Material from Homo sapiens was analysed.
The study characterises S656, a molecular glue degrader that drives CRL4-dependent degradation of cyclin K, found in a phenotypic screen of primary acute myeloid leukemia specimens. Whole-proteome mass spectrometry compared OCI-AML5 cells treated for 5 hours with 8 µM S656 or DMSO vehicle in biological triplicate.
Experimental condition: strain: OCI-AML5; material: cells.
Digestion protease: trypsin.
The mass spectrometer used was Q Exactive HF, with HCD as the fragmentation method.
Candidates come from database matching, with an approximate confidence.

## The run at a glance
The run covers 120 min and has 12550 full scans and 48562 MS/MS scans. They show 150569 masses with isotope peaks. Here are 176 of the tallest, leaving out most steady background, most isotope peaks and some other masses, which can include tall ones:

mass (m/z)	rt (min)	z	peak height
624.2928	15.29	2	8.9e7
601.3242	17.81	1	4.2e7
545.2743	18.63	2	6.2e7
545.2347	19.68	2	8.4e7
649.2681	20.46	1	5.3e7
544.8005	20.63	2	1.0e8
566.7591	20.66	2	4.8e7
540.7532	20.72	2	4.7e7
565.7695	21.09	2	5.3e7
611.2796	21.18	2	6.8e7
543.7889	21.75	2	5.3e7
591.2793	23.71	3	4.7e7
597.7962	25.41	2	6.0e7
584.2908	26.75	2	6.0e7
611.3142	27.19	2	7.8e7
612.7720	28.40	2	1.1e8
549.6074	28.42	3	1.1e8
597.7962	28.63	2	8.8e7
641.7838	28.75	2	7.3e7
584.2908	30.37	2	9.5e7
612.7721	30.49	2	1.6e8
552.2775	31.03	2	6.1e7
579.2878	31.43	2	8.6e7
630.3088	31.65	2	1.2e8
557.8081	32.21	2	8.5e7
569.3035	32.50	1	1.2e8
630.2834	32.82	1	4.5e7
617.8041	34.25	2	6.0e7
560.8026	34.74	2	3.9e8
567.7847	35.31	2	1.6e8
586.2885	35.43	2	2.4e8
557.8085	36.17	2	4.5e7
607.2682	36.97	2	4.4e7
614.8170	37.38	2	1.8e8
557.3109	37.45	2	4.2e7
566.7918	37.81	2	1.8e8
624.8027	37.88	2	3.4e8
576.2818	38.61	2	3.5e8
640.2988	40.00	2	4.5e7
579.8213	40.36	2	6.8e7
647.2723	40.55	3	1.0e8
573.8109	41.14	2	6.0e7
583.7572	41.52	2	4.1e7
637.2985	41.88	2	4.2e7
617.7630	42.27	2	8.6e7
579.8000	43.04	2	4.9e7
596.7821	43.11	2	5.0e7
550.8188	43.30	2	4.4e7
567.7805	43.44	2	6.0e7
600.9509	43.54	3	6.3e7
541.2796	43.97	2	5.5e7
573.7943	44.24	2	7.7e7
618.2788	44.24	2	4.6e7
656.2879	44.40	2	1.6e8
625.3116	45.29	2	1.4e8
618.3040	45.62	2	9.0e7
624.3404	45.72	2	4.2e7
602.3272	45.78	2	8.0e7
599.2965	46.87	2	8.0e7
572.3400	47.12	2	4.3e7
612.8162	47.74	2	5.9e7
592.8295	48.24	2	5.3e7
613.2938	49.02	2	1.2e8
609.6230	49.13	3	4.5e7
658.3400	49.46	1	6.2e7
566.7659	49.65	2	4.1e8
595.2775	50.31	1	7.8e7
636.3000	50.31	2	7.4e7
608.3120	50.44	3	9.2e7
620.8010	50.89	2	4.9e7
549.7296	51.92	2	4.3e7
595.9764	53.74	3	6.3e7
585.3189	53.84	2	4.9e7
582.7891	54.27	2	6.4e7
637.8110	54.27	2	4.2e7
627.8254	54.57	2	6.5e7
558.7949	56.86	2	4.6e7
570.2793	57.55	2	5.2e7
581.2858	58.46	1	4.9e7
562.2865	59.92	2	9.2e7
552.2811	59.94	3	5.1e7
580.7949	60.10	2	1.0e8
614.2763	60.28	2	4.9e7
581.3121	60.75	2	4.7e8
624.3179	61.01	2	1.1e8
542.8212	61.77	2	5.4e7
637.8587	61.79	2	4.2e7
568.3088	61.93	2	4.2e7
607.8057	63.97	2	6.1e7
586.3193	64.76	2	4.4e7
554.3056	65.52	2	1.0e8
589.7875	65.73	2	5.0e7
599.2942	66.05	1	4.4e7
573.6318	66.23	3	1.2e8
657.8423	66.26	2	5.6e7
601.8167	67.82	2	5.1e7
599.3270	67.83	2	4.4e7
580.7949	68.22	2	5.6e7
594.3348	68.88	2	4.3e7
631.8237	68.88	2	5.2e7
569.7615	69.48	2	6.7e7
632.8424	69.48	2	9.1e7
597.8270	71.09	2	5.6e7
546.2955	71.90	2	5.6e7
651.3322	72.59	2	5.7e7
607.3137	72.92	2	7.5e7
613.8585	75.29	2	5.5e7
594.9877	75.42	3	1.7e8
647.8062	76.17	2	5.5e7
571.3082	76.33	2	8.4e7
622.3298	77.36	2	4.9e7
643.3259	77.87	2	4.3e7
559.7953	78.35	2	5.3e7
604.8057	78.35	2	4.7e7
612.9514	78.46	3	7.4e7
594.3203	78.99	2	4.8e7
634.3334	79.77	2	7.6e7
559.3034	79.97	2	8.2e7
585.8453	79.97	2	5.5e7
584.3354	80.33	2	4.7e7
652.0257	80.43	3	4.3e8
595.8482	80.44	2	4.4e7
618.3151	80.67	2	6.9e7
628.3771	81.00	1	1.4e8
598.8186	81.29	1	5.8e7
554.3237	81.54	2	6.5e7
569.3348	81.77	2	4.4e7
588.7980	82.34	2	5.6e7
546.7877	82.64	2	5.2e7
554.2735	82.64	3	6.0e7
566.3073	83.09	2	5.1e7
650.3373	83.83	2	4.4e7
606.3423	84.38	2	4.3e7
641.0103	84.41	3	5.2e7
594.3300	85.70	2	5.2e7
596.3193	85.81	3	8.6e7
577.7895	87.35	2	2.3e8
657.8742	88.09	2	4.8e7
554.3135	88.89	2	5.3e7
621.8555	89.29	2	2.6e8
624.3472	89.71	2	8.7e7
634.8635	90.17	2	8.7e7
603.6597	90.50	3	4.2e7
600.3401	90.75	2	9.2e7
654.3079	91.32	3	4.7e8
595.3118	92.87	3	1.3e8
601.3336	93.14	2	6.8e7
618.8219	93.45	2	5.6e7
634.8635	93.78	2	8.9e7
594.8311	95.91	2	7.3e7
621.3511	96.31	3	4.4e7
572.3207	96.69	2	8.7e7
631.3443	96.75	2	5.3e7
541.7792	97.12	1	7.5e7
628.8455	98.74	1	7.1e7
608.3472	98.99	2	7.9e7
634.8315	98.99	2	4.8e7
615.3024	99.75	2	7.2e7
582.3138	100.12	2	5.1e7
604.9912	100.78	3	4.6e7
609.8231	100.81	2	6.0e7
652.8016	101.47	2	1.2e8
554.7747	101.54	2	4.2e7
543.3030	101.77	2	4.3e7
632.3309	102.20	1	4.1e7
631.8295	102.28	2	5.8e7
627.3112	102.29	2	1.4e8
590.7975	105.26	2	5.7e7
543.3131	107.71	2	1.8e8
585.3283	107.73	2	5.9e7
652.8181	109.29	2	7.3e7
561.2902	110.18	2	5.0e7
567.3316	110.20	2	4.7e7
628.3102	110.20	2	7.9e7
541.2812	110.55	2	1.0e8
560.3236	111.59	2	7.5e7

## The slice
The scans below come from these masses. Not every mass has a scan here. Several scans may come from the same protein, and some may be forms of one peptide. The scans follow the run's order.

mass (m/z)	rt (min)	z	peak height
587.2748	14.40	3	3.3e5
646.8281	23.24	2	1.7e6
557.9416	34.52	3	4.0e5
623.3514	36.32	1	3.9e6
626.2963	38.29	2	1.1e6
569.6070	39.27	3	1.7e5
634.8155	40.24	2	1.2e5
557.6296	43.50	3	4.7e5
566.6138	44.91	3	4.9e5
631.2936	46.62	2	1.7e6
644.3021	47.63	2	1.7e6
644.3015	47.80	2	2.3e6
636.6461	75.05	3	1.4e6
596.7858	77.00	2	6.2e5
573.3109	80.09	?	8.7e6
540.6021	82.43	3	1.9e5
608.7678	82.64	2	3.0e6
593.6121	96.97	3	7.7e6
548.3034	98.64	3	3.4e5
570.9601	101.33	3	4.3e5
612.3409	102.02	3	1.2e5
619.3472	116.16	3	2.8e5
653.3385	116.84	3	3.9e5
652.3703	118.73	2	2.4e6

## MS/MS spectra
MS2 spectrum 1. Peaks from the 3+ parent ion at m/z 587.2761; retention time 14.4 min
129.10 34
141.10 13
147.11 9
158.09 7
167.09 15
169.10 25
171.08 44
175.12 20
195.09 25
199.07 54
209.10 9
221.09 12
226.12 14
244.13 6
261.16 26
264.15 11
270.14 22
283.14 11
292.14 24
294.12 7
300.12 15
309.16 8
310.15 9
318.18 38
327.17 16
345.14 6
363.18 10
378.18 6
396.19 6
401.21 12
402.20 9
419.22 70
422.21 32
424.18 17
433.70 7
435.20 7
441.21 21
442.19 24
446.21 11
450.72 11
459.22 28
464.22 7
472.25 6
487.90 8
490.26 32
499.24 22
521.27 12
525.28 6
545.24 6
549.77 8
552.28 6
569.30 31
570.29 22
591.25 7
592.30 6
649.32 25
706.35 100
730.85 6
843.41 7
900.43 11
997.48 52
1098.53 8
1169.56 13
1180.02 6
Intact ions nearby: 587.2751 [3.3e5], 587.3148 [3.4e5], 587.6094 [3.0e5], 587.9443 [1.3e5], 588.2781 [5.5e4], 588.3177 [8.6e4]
Rank 1: (+26.02)-GDTPGHATPGHGGATSSAR
ID confidence: high, 90%
From: Splicing factor 3B subunit 1 (SF3B1, O75533)
Interpreted peaks: 158.09 -> y1-NH3 | 171.08 -> a2 | 175.12 -> y1 | 199.07 -> b2 | 270.14 -> int ATP | 292.14 -> int PGH | 300.12 -> b3 | 310.15 -> int HAT | 327.17 -> int ATPG | 363.18 -> int PGHA | 422.21 -> y9^2 | 450.72 -> y10^2 | 464.22 -> int PGHAT | 499.24 -> y11^2 | 521.27 -> y5 | 549.77 -> y12^2 | 591.25 -> b6 | 592.30 -> y6 | 649.32 -> y7 | 706.35 -> y8 | 730.85 -> y16^2 | 843.41 -> y9 | 900.43 -> y10 | 997.48 -> y11 | 1098.53 -> y12 | 1169.56 -> y13

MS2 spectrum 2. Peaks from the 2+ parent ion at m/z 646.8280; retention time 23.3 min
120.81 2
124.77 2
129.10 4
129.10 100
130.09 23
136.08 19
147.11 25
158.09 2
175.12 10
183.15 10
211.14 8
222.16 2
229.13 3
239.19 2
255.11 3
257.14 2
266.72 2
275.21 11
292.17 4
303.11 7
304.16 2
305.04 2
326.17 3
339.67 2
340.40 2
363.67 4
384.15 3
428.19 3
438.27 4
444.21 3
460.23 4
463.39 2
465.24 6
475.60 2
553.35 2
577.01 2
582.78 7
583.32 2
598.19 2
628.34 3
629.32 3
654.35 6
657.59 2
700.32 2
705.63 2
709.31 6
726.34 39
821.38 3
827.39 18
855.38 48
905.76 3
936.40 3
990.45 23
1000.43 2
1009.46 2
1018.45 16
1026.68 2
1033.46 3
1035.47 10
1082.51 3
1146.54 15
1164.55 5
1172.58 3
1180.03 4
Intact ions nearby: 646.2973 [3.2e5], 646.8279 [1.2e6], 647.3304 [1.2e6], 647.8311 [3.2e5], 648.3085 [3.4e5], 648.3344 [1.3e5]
Rank 1: (+26.02)-IADREDEYKK
ID confidence: high, 90%
From: Splicing factor 3B subunit 1 (SF3B1, O75533)
Interpreted peaks: 129.10 -> y1-H2O | 130.09 -> y1-NH3 | 136.08 -> imm. Y | 147.11 -> y1 | 183.15 -> a2 | 211.14 -> b2 | 275.21 -> y2 | 292.17 -> int YK | 326.17 -> b3 | 363.67 -> b6^2 | 428.19 -> b7^2 | 438.27 -> y3 | 465.24 -> b4-NH3 | 709.31 -> b6-NH3 | 726.34 -> b6 | 827.39 -> a7 | 855.38 -> b7 | 990.45 -> a8 | 1000.43 -> b8-H2O | 1018.45 -> b8 | 1082.51 -> y8 | 1146.54 -> b9

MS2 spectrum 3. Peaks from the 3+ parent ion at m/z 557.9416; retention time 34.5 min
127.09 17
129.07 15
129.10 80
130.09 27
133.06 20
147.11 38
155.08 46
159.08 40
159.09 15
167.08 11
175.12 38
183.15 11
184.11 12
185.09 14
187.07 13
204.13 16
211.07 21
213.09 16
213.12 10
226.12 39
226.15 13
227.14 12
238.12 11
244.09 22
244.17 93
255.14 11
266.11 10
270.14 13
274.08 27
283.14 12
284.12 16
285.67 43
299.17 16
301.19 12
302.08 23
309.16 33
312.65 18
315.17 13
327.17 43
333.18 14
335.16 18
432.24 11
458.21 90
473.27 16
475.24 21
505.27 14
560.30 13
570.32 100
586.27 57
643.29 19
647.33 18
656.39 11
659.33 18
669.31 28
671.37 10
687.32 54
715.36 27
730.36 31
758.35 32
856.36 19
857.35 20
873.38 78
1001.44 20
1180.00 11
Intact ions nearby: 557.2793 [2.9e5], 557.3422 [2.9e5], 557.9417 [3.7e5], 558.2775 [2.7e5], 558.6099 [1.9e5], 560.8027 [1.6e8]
Rank 1: RWDQTADQTPGATPK
ID confidence: very high, 99%
From: Splicing factor 3B subunit 1 (SF3B1, O75533)
Interpreted peaks: 127.09 -> int PG-CO | 129.07 -> int GA | 129.10 -> y1-H2O | 130.09 -> y1-NH3 | 147.11 -> y1 | 155.08 -> int PG | 159.08 -> int AD-CO | 159.09 -> imm. W | 187.07 -> int AD | 226.12 -> int PGA | 226.15 -> y2-H2O | 227.14 -> y2-NH3 | 244.09 -> int DQ | 244.17 -> y2 | 270.14 -> int ATP | 285.67 -> y6^2 | 309.16 -> int QTP-H2O | 327.17 -> int QTP | 335.16 -> b5-H2O^2 | 458.21 -> b3 | 473.27 -> y5 | 570.32 -> y6 | 586.27 -> b4 | 659.33 -> a5 | 669.31 -> b5-H2O | 671.37 -> y7 | 687.32 -> b5 | 730.36 -> a6 | 758.35 -> b6 | 856.36 -> b7-NH3 | 873.38 -> b7 | 1001.44 -> b8

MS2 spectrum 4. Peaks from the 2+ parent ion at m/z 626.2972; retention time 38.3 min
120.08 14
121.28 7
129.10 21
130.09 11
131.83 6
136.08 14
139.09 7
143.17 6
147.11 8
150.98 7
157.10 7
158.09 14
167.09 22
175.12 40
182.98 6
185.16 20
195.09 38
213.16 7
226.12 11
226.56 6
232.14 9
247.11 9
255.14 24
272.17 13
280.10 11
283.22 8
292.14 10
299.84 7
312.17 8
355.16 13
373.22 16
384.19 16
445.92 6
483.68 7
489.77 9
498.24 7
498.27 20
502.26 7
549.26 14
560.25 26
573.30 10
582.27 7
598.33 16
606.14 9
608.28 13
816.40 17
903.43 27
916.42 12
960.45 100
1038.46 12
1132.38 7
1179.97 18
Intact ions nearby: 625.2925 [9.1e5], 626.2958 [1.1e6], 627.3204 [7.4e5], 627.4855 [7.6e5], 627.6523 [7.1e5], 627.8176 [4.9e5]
Rank 1: PGHGSGWAETPR
ID confidence: very high, 99%
From: Splicing factor 3B subunit 1 (SF3B1, O75533)
Interpreted peaks: 158.09 -> y1-NH3 | 175.12 -> y1 | 247.11 -> b6^2 | 255.14 -> y2-NH3 | 272.17 -> y2 | 292.14 -> b3 | 373.22 -> y3 | 502.26 -> y4 | 549.26 -> y10^2 | 573.30 -> y5 | 816.40 -> y7 | 903.43 -> y8 | 960.45 -> y9

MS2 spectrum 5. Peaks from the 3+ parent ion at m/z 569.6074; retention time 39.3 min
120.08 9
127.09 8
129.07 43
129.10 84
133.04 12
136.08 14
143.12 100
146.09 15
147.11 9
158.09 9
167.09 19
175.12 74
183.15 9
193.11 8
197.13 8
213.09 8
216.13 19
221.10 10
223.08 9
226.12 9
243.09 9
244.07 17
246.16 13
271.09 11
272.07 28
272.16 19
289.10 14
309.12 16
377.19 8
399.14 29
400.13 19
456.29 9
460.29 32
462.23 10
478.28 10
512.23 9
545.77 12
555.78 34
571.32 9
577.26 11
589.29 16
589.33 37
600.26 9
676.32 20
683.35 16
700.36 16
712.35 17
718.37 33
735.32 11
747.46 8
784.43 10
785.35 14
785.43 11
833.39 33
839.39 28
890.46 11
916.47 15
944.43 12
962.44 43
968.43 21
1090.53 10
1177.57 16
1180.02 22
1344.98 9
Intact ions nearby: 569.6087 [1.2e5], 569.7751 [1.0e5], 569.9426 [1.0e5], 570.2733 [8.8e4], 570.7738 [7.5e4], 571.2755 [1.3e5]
Rank 1: QC(+57.02)QISKEDEETLAR
ID confidence: very high, 99%
From: CWF19-like protein 1 (CWF19L1, Q69YN2)
Interpreted peaks: 133.04 -> imm. C(cam) | 158.09 -> y1-NH3 | 175.12 -> y1 | 246.16 -> y2 | 271.09 -> b2-H2O | 272.07 -> b2-NH3 | 289.10 -> b2 | 399.14 -> b3-H2O | 400.13 -> b3-NH3 | 460.29 -> y4 | 512.23 -> b4-H2O | 545.77 -> y9^2 | 571.32 -> y5-H2O | 589.29 -> y10^2 | 589.33 -> y5 | 700.36 -> y6-H2O | 718.37 -> y6 | 833.39 -> y7 | 944.43 -> y8-H2O | 962.44 -> y8 | 1090.53 -> y9 | 1177.57 -> y10

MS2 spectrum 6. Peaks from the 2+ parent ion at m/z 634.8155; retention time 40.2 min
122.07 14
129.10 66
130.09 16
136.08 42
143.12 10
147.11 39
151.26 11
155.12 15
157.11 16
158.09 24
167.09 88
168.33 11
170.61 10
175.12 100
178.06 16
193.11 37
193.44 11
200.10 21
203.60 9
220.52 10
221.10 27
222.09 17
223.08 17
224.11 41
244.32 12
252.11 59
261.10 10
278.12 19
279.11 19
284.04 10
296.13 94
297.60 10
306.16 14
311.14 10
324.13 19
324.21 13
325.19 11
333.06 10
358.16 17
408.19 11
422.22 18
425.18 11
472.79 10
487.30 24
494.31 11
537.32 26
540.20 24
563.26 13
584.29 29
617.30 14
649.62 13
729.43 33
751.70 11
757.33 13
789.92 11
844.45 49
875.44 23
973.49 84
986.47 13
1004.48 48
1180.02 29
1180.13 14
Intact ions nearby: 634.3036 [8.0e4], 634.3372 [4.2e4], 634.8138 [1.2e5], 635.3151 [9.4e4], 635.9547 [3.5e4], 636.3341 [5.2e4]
Rank 1: TH(+57.02)EDIEAQIR
ID confidence: moderate, 75%
Could also be: something unlisted - very low, 25%
From: Splicing factor 3B subunit 1 (SF3B1, O75533), if the peptide is right
Interpreted peaks: 157.11 -> y1-H2O | 158.09 -> y1-NH3 | 175.12 -> y1 | 278.12 -> b2-H2O | 296.13 -> b2 | 358.16 -> int EDI | 425.18 -> b3 | 487.30 -> y4 | 540.20 -> b4 | 584.29 -> y9^2 | 729.43 -> y6 | 844.45 -> y7 | 973.49 -> y8

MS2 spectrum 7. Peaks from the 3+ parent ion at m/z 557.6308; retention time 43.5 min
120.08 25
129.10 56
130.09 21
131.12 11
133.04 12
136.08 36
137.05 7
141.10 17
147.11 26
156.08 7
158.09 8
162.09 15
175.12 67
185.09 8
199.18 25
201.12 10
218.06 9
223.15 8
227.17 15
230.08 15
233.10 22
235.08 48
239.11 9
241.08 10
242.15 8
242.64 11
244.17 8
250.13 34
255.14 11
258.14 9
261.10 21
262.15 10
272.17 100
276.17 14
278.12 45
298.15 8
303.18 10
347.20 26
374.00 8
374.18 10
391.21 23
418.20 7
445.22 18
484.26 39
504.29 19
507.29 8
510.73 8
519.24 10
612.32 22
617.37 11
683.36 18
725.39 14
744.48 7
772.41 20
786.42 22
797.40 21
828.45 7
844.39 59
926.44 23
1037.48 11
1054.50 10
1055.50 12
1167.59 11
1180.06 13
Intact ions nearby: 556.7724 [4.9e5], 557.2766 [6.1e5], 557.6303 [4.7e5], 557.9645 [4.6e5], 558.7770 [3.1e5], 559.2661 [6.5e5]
Rank 1: (+26.02)-NHIILQENAQHATR
ID confidence: high, 85%
Could also be: something unlisted - very low, 15%
From: CWF19-like protein 1 (CWF19L1, Q69YN2)
Interpreted peaks: 158.09 -> y1-NH3 | 175.12 -> y1 | 242.64 -> y4^2 | 250.13 -> a2 | 261.10 -> b2-NH3 | 276.17 -> y2 | 278.12 -> b2 | 298.15 -> y5-NH3^2 | 347.20 -> y3 | 374.18 -> b3-NH3 | 391.21 -> b3 | 484.26 -> y4 | 504.29 -> b4 | 519.24 -> y9-NH3^2 | 612.32 -> y5 | 617.37 -> b5 | 683.36 -> y6 | 797.40 -> y7 | 926.44 -> y8 | 1037.48 -> y9-NH3 | 1054.50 -> y9 | 1055.50 -> y9+i | 1167.59 -> y10

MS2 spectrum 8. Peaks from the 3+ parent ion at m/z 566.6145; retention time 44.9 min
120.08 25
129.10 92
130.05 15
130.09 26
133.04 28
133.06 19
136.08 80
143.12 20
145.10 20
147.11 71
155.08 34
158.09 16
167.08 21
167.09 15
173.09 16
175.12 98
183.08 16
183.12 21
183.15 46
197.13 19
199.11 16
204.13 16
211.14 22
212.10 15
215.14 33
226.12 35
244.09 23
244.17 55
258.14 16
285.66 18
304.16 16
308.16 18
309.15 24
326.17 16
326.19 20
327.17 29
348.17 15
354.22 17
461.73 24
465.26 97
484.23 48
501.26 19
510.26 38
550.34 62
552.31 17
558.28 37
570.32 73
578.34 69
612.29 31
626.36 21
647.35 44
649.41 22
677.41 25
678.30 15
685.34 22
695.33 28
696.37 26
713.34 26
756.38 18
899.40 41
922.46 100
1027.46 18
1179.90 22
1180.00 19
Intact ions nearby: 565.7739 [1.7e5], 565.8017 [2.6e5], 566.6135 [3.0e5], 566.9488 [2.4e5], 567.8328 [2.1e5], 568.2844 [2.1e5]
Compared with scan 3, the neutral mass is about 26.02 Da heavier. The peaks in common include scan 3's y1, y2, y6 and y6^2. Shifted by that mass: that scan's b3 to 484.23, b4 to 612.29, b5 to 713.34, b7 to 899.40, b8 to 1027.46.
Rank 1: (+26.02)-RWDQTADQTPGATPK
ID confidence: moderate, 80%
Could also be: something unlisted - very low, 20%
From: Splicing factor 3B subunit 1 (SF3B1, O75533), if the peptide is right
Interpreted peaks: 129.10 -> y1-H2O | 130.09 -> y1-NH3 | 147.11 -> y1 | 183.12 -> b1 | 226.12 -> int PGA | 244.17 -> y2 | 285.66 -> y6^2 | 309.15 -> int QTP-H2O | 327.17 -> int QTP | 348.17 -> b5-H2O^2 | 484.23 -> b3 | 552.31 -> y6-H2O | 570.32 -> y6 | 612.29 -> b4 | 685.34 -> a5 | 695.33 -> b5-H2O | 713.34 -> b5 | 899.40 -> b7 | 1027.46 -> b8

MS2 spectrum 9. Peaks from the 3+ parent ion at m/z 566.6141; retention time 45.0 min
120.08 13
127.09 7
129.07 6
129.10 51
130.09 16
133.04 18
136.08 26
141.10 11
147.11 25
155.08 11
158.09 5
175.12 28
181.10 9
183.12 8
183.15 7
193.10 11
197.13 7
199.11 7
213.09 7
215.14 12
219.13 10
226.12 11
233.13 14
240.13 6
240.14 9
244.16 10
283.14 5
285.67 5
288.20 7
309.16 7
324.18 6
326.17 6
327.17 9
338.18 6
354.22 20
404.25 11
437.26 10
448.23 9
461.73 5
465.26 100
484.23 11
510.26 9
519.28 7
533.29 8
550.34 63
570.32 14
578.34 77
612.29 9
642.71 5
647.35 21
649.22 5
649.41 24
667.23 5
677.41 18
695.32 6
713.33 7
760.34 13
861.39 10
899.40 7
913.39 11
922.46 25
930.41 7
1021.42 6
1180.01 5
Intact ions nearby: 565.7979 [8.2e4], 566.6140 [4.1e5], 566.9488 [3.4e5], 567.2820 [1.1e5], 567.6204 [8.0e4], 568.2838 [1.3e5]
Rank 1: (+26.02)-RWDQTADQTPGATPK
ID confidence: very low, 35%
Could also be: something unlisted - moderate, 65%
From: Splicing factor 3B subunit 1 (SF3B1, O75533), if the peptide is right
Interpreted peaks: 129.10 -> y1-H2O | 130.09 -> y1-NH3 | 147.11 -> y1 | 183.12 -> b1 | 244.16 -> y2 | 285.67 -> y6^2 | 484.23 -> b3 | 570.32 -> y6 | 612.29 -> b4 | 695.32 -> b5-H2O | 713.33 -> b5 | 899.40 -> b7

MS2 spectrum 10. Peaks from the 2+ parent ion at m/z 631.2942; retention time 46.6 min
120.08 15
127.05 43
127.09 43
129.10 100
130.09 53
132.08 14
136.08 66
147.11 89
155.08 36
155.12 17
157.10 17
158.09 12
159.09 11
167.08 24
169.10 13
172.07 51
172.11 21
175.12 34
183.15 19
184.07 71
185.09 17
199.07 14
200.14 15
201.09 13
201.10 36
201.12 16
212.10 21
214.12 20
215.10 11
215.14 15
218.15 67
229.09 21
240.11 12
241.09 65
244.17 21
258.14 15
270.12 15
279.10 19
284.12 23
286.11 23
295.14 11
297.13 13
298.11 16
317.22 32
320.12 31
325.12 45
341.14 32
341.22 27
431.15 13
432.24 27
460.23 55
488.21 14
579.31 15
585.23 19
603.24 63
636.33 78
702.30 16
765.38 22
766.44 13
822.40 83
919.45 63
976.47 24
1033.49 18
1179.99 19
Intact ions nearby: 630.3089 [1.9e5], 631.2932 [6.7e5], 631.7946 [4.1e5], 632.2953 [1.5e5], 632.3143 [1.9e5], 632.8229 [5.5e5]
Rank 1: GGGGGGPGEGFDVAK
ID confidence: very high, 99%
From: Developmentally-regulated GTP-binding protein 1 (DRG1, Q9Y295)
Interpreted peaks: 120.08 -> imm. F | 127.09 -> int GP-CO | 129.10 -> y1-H2O | 130.09 -> y1-NH3 | 147.11 -> y1 | 155.08 -> int GP | 172.07 -> b3 | 200.14 -> y2-H2O | 201.10 -> a4 | 201.12 -> y2-NH3 | 212.10 -> int GGP | 215.10 -> int DV | 218.15 -> y2 | 229.09 -> b4 | 284.12 -> int PGE | 286.11 -> b5 | 317.22 -> y3 | 320.12 -> int GFD | 325.12 -> b6-H2O | 341.14 -> int GPGE | 432.24 -> y4 | 460.23 -> y9^2 | 488.21 -> int PGEGF | 579.31 -> y5 | 603.24 -> int PGEGFD | 636.33 -> y6 | 765.38 -> y7 | 822.40 -> y8 | 919.45 -> y9 | 976.47 -> y10 | 1033.49 -> y11

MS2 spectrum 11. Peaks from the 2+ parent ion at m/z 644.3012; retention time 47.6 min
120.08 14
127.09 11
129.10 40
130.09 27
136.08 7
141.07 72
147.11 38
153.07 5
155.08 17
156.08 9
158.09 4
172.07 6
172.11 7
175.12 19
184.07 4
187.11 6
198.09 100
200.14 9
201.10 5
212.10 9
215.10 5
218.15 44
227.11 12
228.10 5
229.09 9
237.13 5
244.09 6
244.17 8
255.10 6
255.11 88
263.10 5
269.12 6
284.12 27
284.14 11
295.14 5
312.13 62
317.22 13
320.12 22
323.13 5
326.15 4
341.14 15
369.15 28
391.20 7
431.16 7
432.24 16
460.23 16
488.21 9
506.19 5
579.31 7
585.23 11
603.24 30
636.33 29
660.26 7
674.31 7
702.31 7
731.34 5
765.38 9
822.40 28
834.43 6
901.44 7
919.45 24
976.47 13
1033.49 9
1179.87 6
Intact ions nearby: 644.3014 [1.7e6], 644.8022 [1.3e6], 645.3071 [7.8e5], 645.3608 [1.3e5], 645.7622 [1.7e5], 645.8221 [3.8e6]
Relative to scan 10, this peptide measures about 26.01 Da heavier. Recurring here: scan 10's y5, y6, y7, y8, y9, y9^2, y10 and y11. Moved by the same mass: scan 10's b3 to 198.09, b4 to 255.11, b5 to 312.13.
Rank 1: (+26.02)-GGGGGGPGEGFDVAK
ID confidence: high, 90%
From: Developmentally-regulated GTP-binding protein 1 (DRG1, Q9Y295)
Interpreted peaks: 120.08 -> imm. F | 127.09 -> int GP-CO | 129.10 -> y1-H2O | 130.09 -> y1-NH3 | 141.07 -> b2 | 147.11 -> y1 | 155.08 -> int GP | 172.07 -> int GGG | 187.11 -> int DV-CO | 198.09 -> b3 | 200.14 -> y2-H2O | 212.10 -> int GGP | 215.10 -> int DV | 218.15 -> y2 | 227.11 -> a4 | 229.09 -> int GGGG | 244.09 -> int GEG | 255.11 -> b4 | 263.10 -> int FD | 269.12 -> int GGGP | 284.12 -> int PGE | 284.14 -> a5 | 312.13 -> b5 | 317.22 -> y3 | 320.12 -> int GFD | 341.14 -> int GPGE | 369.15 -> b6 | 432.24 -> y4 | 460.23 -> y9^2 | 488.21 -> int PGEGF | 579.31 -> y5 | 603.24 -> int PGEGFD | 636.33 -> y6 | 765.38 -> y7 | 822.40 -> y8 | 901.44 -> y9-H2O | 919.45 -> y9 | 976.47 -> y10 | 1033.49 -> y11

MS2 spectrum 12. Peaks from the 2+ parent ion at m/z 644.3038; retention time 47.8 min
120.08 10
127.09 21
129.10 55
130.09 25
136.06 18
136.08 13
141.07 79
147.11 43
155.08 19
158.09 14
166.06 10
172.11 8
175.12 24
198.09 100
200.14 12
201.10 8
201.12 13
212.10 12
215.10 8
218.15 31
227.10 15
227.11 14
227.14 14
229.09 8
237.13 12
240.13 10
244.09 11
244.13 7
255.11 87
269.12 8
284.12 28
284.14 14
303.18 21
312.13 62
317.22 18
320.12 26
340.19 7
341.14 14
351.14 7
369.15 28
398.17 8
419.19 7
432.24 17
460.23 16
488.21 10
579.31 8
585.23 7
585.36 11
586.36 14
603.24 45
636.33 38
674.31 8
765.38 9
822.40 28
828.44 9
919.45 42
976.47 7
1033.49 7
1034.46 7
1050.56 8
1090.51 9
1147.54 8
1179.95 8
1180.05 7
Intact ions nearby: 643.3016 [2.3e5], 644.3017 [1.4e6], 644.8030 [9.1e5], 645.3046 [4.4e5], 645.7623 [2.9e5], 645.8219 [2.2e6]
Same precursor as scan 11 and at about the same time. Shared peaks include that scan's y5, y6, y7, y8, y9, y9^2, y10 and y11.
Rank 1: (+26.02)-GGGGGGPGEGFDVAK
ID confidence: high, 90%
From: Developmentally-regulated GTP-binding protein 1 (DRG1, Q9Y295)
Interpreted peaks: 120.08 -> imm. F | 127.09 -> int GP-CO | 129.10 -> y1-H2O | 130.09 -> y1-NH3 | 141.07 -> b2 | 147.11 -> y1 | 155.08 -> int GP | 198.09 -> b3 | 200.14 -> y2-H2O | 201.12 -> y2-NH3 | 212.10 -> int GGP | 215.10 -> int DV | 218.15 -> y2 | 227.11 -> a4 | 229.09 -> int GGGG | 244.09 -> int GEG | 255.11 -> b4 | 269.12 -> int GGGP | 284.12 -> int PGE | 284.14 -> a5 | 312.13 -> b5 | 317.22 -> y3 | 320.12 -> int GFD | 341.14 -> int GPGE | 351.14 -> b6-H2O | 369.15 -> b6 | 419.19 -> int GFDV | 432.24 -> y4 | 460.23 -> y9^2 | 488.21 -> int PGEGF | 579.31 -> y5 | 603.24 -> int PGEGFD | 636.33 -> y6 | 765.38 -> y7 | 822.40 -> y8 | 919.45 -> y9 | 976.47 -> y10 | 1033.49 -> y11 | 1090.51 -> y12 | 1147.54 -> y13

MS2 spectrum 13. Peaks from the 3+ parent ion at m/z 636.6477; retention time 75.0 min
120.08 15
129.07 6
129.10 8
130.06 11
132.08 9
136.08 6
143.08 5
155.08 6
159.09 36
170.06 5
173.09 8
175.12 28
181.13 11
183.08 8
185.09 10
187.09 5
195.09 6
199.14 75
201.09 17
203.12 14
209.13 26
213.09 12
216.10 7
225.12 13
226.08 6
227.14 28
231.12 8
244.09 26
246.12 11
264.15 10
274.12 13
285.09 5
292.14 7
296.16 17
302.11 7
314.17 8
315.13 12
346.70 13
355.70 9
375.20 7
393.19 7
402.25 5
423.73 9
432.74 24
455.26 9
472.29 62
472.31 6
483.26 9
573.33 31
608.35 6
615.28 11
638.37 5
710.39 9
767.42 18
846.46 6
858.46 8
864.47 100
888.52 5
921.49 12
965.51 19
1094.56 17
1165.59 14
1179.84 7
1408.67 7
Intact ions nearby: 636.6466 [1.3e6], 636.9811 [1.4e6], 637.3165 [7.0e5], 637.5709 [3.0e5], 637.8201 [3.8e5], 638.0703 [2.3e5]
Rank 1: (+26.02)-LSSWDQAETPGHTPSLR
ID confidence: high, 85%
Could also be: something unlisted - very low, 15%
From: Splicing factor 3B subunit 1 (SF3B1, O75533)
Interpreted peaks: 155.08 -> int PG | 159.09 -> imm. W | 173.09 -> int AE-CO | 175.12 -> y1 | 183.08 -> int AE-H2O | 185.09 -> int PS | 195.09 -> int GH | 199.14 -> a2 | 201.09 -> int AE | 209.13 -> b2-H2O | 216.10 -> int DQ-CO | 227.14 -> b2 | 244.09 -> int DQ | 246.12 -> int SW-CO | 274.12 -> int SW | 292.14 -> int PGH | 296.16 -> b3-H2O | 302.11 -> int WD | 314.17 -> b3 | 315.13 -> int DQA | 346.70 -> y6-H2O^2 | 355.70 -> y6^2 | 375.20 -> y7-H2O^2 | 393.19 -> int TPGH | 423.73 -> y8-H2O^2 | 432.74 -> y8^2 | 455.26 -> y4-NH3 | 472.29 -> y4 | 483.26 -> y9^2 | 573.33 -> y5 | 615.28 -> b5 | 710.39 -> y6 | 767.42 -> y7 | 846.46 -> y8-H2O | 864.47 -> y8 | 965.51 -> y9 | 1094.56 -> y10 | 1165.59 -> y11 | 1408.67 -> y13

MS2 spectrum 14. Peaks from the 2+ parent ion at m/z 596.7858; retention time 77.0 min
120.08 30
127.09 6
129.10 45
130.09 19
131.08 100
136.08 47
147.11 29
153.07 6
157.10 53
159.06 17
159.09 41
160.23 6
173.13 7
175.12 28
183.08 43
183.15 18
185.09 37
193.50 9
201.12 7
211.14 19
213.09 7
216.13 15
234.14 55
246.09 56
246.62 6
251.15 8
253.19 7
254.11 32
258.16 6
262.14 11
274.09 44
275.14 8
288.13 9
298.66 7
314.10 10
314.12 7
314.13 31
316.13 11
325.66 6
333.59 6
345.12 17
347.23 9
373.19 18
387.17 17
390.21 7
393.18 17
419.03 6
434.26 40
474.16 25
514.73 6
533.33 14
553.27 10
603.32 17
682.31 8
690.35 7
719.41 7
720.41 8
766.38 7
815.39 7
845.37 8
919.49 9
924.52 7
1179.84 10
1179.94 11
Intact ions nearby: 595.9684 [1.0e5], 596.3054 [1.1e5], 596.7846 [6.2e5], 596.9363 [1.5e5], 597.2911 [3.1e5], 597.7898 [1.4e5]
Rank 1: (+26.02)-SC(+57.02)AEWVSLSK
ID confidence: high, 90%
From: ATP synthase peripheral stalk subunit d, mitochondrial (ATP5PD, O75947)
Interpreted peaks: 129.10 -> y1-H2O | 130.09 -> y1-NH3 | 147.11 -> y1 | 159.09 -> imm. W | 216.13 -> y2-H2O | 234.14 -> y2 | 246.09 -> a2 | 258.16 -> y5-H2O^2 | 274.09 -> b2 | 345.12 -> b3 | 347.23 -> y3 | 373.19 -> int WVS | 387.17 -> int AEW | 434.26 -> y4 | 474.16 -> b4 | 533.33 -> y5 | 719.41 -> y6 | 919.49 -> y8

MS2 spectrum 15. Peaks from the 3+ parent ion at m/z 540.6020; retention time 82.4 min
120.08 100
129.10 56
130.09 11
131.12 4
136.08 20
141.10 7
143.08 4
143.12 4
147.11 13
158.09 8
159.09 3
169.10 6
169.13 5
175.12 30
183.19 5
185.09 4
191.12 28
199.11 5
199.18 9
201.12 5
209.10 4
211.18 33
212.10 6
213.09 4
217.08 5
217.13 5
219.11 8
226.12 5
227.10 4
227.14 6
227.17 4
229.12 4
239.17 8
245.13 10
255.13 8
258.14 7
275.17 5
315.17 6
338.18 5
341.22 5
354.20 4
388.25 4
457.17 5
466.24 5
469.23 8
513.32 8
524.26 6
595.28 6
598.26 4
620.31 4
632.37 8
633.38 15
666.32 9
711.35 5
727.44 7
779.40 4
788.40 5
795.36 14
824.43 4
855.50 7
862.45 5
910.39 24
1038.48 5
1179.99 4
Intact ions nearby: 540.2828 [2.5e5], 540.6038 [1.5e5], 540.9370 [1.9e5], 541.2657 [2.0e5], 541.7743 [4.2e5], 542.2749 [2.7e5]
Rank 1: (+26.02)-IVDDLKDEAEQYR
ID confidence: high, 85%
Could also be: something unlisted - very low, 15%
From: Splicing factor 3B subunit 1 (SF3B1, O75533)
Interpreted peaks: 136.08 -> imm. Y | 158.09 -> y1-NH3 | 175.12 -> y1 | 211.18 -> a2 | 239.17 -> b2 | 338.18 -> y2 | 354.20 -> b3 | 466.24 -> y3 | 469.23 -> b4 | 595.28 -> y4 | 666.32 -> y5 | 795.36 -> y6 | 910.39 -> y7 | 1038.48 -> y8

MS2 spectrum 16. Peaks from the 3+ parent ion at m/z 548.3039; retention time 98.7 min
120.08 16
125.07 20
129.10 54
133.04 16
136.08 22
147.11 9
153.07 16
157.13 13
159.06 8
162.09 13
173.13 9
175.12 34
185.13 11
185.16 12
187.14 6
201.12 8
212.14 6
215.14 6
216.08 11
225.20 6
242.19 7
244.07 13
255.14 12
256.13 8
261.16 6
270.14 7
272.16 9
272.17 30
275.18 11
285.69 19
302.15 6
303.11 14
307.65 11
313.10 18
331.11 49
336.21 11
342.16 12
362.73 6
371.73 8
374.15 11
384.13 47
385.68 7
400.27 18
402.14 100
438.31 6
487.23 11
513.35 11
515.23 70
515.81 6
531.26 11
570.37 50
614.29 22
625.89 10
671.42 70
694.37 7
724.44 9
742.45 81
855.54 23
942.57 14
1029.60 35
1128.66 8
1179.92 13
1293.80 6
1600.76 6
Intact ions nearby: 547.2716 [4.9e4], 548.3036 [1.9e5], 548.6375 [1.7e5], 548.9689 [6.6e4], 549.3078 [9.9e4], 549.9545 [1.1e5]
Rank 1: (+26.02)-C(+57.02)GSALVSSLATGLKPR
ID confidence: high, 90%
From: CWF19-like protein 1 (CWF19L1, Q69YN2)
Interpreted peaks: 133.04 -> imm. C(cam) | 157.13 -> int AL-CO | 159.06 -> a1 | 173.13 -> int SL-CO | 175.12 -> y1 | 185.13 -> int AL | 201.12 -> int SL | 216.08 -> a2 | 242.19 -> int LK | 244.07 -> b2 | 255.14 -> y2-NH3 | 272.16 -> int SAL | 272.17 -> y2 | 285.69 -> y5^2 | 303.11 -> a3 | 313.10 -> b3-H2O | 331.11 -> b3 | 336.21 -> y6^2 | 362.73 -> y7-H2O^2 | 371.73 -> y7^2 | 374.15 -> a4 | 384.13 -> b4-H2O | 400.27 -> y3 | 402.14 -> b4 | 487.23 -> a5 | 513.35 -> y4 | 515.23 -> b5 | 570.37 -> y5 | 614.29 -> b6 | 671.42 -> y6 | 724.44 -> y7-H2O | 742.45 -> y7 | 855.54 -> y8 | 942.57 -> y9 | 1029.60 -> y10 | 1128.66 -> y11

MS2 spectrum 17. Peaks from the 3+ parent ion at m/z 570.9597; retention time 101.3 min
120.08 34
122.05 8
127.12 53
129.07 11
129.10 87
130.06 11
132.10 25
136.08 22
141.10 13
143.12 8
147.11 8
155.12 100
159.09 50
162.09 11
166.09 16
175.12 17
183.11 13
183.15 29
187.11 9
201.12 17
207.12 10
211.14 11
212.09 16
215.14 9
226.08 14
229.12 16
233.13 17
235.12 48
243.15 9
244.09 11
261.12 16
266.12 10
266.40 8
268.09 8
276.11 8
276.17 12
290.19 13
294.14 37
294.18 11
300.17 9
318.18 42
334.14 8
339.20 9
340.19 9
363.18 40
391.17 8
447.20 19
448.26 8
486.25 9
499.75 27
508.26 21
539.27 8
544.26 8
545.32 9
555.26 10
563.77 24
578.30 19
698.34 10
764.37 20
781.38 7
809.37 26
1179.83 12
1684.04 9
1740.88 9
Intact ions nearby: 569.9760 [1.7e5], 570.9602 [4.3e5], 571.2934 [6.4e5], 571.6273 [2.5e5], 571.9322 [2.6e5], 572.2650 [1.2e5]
Rank 1: (+26.02)-KYPYWPHQPIENL
ID confidence: high, 85%
Could also be: something unlisted - very low, 15%
From: ATP synthase peripheral stalk subunit d, mitochondrial (ATP5PD, O75947)
Interpreted peaks: 127.12 -> a1 | 132.10 -> y1 | 136.08 -> imm. Y | 155.12 -> b1 | 159.09 -> imm. W | 229.12 -> y2-NH3 | 290.19 -> a2 | 300.17 -> b2-H2O | 318.18 -> b2 | 339.20 -> int QPI | 340.19 -> int PIE | 363.18 -> int PHQ | 447.20 -> int PYW | 499.75 -> b7^2 | 544.26 -> int PYWP | 555.26 -> b8-NH3^2 | 563.77 -> b8^2 | 578.30 -> b4 | 764.37 -> b5 | 781.38 -> b12-H2O^2 | 809.37 -> int PYWPHQ

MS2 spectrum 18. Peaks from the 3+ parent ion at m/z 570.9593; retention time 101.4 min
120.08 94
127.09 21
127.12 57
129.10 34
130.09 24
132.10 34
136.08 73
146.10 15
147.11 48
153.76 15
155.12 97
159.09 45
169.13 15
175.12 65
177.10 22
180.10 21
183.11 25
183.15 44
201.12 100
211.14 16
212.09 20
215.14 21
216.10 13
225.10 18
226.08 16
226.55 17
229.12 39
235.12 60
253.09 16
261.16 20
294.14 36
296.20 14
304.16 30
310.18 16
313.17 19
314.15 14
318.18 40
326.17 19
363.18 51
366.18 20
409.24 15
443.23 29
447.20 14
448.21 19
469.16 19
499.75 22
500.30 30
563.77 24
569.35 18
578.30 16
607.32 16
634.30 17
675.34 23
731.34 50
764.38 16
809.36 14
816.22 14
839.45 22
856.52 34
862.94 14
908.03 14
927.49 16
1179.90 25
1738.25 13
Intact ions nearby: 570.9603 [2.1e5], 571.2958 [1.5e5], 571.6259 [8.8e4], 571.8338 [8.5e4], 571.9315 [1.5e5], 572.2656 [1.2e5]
The same precursor as scan 17 and at about the same time. Shared peaks include scan 17's b1, b2, b4, b5, b7^2, b8^2 and y1.
Rank 1: (+26.02)-KYPYWPHQPIENL
ID confidence: moderate, 80%
Could also be: something unlisted - very low, 20%
From: ATP synthase peripheral stalk subunit d, mitochondrial (ATP5PD, O75947), if the peptide is right
Interpreted peaks: 127.12 -> a1 | 132.10 -> y1 | 136.08 -> imm. Y | 155.12 -> b1 | 159.09 -> imm. W | 229.12 -> y2-NH3 | 318.18 -> b2 | 363.18 -> int PHQ | 447.20 -> int PYW | 499.75 -> b7^2 | 563.77 -> b8^2 | 578.30 -> b4 | 764.38 -> b5

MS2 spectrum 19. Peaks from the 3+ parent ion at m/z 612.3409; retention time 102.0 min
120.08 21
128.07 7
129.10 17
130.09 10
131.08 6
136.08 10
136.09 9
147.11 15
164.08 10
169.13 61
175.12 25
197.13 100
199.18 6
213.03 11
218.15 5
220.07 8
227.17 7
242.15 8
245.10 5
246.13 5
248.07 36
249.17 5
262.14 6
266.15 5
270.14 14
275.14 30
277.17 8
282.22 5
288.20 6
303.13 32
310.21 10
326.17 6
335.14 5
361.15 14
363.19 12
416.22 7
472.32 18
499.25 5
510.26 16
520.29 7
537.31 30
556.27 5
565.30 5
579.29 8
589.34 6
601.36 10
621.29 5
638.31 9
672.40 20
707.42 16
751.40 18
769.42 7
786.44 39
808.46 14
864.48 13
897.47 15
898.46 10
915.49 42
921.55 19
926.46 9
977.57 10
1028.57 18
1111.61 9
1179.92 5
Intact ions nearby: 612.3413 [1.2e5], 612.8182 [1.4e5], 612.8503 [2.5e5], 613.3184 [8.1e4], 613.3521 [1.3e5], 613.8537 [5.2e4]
Rank 1: (+26.02)-HLVVNIGTHC(+57.02)YLALAK
ID confidence: low, 40%
Could also be: something unlisted - low, 60%
From: CWF19-like protein 1 (CWF19L1, Q69YN2), if the peptide is right
Interpreted peaks: 129.10 -> y1-H2O | 130.09 -> y1-NH3 | 136.08 -> imm. Y | 136.09 -> a1 | 147.11 -> y1 | 164.08 -> b1 | 218.15 -> y2 | 249.17 -> a2 | 277.17 -> b2 | 520.29 -> y14^3 | 579.29 -> b10^2 | 589.34 -> b5

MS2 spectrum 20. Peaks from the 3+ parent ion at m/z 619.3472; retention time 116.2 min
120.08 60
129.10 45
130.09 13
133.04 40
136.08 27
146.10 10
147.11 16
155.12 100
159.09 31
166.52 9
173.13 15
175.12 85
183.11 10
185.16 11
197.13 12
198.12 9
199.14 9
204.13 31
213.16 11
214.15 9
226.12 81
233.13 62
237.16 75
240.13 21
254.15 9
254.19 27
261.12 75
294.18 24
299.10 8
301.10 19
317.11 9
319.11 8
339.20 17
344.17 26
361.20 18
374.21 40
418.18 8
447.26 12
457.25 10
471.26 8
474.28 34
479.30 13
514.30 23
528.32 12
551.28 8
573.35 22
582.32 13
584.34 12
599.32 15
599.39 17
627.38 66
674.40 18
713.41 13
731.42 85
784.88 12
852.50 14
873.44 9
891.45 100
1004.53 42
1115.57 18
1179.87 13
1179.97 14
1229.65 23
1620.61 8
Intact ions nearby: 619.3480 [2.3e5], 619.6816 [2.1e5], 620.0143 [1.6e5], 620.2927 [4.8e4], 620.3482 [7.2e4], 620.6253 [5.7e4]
Rank 1: (+26.02)-VKPYLPQIC(+57.02)GTVLWR
ID confidence: high, 85%
Could also be: something unlisted - very low, 15%
From: Splicing factor 3B subunit 1 (SF3B1, O75533)
Interpreted peaks: 133.04 -> imm. C(cam) | 136.08 -> imm. Y | 159.09 -> imm. W | 175.12 -> y1 | 185.16 -> int VL-CO | 198.12 -> int PQ-CO | 213.16 -> int VL | 226.12 -> int PQ | 233.13 -> int PY-CO | 237.16 -> b2-NH3 | 254.19 -> b2 | 261.12 -> int PY | 301.10 -> int C(+57.02)GT-H2O | 319.11 -> int C(+57.02)GT | 339.20 -> int LPQ | 344.17 -> y2-NH3 | 361.20 -> y2 | 374.21 -> int PYL | 418.18 -> int C(+57.02)GTV | 457.25 -> y3-NH3 | 471.26 -> int PYLP | 474.28 -> y3 | 514.30 -> b4 | 573.35 -> y4 | 599.32 -> int PYLPQ | 599.39 -> a5 | 627.38 -> b5 | 674.40 -> y5 | 713.41 -> y6-H2O | 731.42 -> y6 | 852.50 -> b7 | 873.44 -> y7-H2O | 891.45 -> y7 | 1004.53 -> y8 | 1115.57 -> y9-NH3 | 1229.65 -> y10

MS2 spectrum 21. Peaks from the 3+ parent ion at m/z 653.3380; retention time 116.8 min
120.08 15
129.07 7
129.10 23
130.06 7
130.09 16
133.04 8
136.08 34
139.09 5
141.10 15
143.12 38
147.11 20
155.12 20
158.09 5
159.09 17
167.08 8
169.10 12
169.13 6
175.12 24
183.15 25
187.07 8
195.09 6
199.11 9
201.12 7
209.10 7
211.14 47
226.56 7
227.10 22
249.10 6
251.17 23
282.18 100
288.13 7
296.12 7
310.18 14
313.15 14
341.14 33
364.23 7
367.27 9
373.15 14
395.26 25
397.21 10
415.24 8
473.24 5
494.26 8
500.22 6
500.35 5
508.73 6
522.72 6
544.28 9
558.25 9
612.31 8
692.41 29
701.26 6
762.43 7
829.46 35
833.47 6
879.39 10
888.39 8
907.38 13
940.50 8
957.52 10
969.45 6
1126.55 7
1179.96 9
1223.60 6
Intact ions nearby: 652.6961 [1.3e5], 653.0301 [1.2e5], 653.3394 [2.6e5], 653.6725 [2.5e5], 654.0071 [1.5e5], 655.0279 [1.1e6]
Rank 1: (+26.02)-LAALPENPPAIDWAYYK
ID confidence: high, 90%
From: ATP synthase peripheral stalk subunit d, mitochondrial (ATP5PD, O75947)
Interpreted peaks: 129.10 -> y1-H2O | 130.09 -> y1-NH3 | 136.08 -> imm. Y | 147.11 -> y1 | 159.09 -> imm. W | 183.15 -> a2 | 211.14 -> b2 | 282.18 -> b3 | 310.18 -> y2 | 341.14 -> int PEN | 367.27 -> a4 | 373.15 -> int DWA | 395.26 -> b4 | 397.21 -> int PAID | 473.24 -> y3 | 494.26 -> int PPAID | 544.28 -> y4 | 612.31 -> y10^2 | 1126.55 -> y9 | 1223.60 -> y10

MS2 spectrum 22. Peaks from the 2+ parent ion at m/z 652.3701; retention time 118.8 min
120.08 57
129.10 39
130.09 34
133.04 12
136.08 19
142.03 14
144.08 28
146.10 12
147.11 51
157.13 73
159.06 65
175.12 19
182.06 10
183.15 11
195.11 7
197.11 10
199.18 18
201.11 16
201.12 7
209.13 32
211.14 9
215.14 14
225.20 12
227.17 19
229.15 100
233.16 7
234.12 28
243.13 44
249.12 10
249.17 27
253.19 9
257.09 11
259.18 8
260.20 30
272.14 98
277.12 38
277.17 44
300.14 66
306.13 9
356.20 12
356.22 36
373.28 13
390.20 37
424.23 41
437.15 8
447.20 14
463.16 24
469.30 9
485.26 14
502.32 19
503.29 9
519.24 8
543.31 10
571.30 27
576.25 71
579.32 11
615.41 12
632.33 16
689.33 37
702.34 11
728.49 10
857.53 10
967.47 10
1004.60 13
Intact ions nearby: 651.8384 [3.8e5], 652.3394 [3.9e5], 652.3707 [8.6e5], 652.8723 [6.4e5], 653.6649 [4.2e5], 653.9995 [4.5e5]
Rank 1: (+26.02)-IC(+57.02)FELLELLK
ID confidence: high, 90%
From: Splicing factor 3B subunit 1 (SF3B1, O75533)
Interpreted peaks: 120.08 -> imm. F | 129.10 -> y1-H2O | 130.09 -> y1-NH3 | 133.04 -> imm. C(cam) | 147.11 -> y1 | 260.20 -> y2 | 272.14 -> a2 | 300.14 -> b2 | 356.22 -> int ELL | 373.28 -> y3 | 390.20 -> int FEL | 437.15 -> int C(+57.02)FE | 447.20 -> b3 | 469.30 -> int LLEL | 485.26 -> int ELLE | 502.32 -> y4 | 503.29 -> int FELL | 576.25 -> b4 | 615.41 -> y5 | 689.33 -> b5 | 728.49 -> y6 | 857.53 -> y7 | 1004.60 -> y8

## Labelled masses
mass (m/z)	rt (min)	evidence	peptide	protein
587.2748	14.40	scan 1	(+26.02)-GDTPGHATPGHGGATSSAR	SF3B1
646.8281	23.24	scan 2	(+26.02)-IADREDEYKK	SF3B1
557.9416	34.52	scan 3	RWDQTADQTPGATPK	SF3B1
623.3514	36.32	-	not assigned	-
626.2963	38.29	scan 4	PGHGSGWAETPR	SF3B1
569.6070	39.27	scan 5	QC(+57.02)QISKEDEETLAR	CWF19L1
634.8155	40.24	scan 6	TH(+57.02)EDIEAQIR (uncertain)	SF3B1, if the peptide is right
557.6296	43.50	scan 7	(+26.02)-NHIILQENAQHATR	CWF19L1
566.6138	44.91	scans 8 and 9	(+26.02)-RWDQTADQTPGATPK (uncertain)	SF3B1, if the peptide is right
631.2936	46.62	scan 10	GGGGGGPGEGFDVAK	DRG1
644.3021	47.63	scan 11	(+26.02)-GGGGGGPGEGFDVAK	DRG1
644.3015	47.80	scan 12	(+26.02)-GGGGGGPGEGFDVAK	DRG1
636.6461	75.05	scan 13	(+26.02)-LSSWDQAETPGHTPSLR	SF3B1
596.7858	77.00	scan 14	(+26.02)-SC(+57.02)AEWVSLSK	ATP5PD
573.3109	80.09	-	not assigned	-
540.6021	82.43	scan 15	(+26.02)-IVDDLKDEAEQYR	SF3B1
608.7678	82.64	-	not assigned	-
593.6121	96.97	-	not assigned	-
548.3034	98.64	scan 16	(+26.02)-C(+57.02)GSALVSSLATGLKPR	CWF19L1
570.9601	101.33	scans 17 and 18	(+26.02)-KYPYWPHQPIENL	ATP5PD
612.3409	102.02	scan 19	(+26.02)-HLVVNIGTHC(+57.02)YLALAK (only a guess)	CWF19L1, if the peptide is right
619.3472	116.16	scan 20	(+26.02)-VKPYLPQIC(+57.02)GTVLWR	SF3B1
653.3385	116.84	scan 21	(+26.02)-LAALPENPPAIDWAYYK	ATP5PD
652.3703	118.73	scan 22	(+26.02)-IC(+57.02)FELLELLK	SF3B1

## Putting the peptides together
- Scans 1, 2, 3, 4, 13, 15, 20 and 22: 8 peptides of Splicing factor 3B subunit 1 (SF3B1, O75533). These scans cover residues 112-121, 199-213, 215-231, 271-289, 304-315, 853-865, 925-939 and 1058-1067 of its 1304 residues. Scans 6, 8 and 9 may belong here too.
- Scans 5, 7 and 16: 3 peptides of CWF19-like protein 1 (CWF19L1, Q69YN2). These scans cover residues 176-191, 209-222 and 510-523 of its 538 residues. Scan 19 may belong here too.
- Scans 14, 17 and 21: 3 peptides of ATP synthase peripheral stalk subunit d, mitochondrial (ATP5PD, O75947). These scans cover residues 42-58, 100-109 and 149-161 of its 161 residues. Scan 18 may belong here too.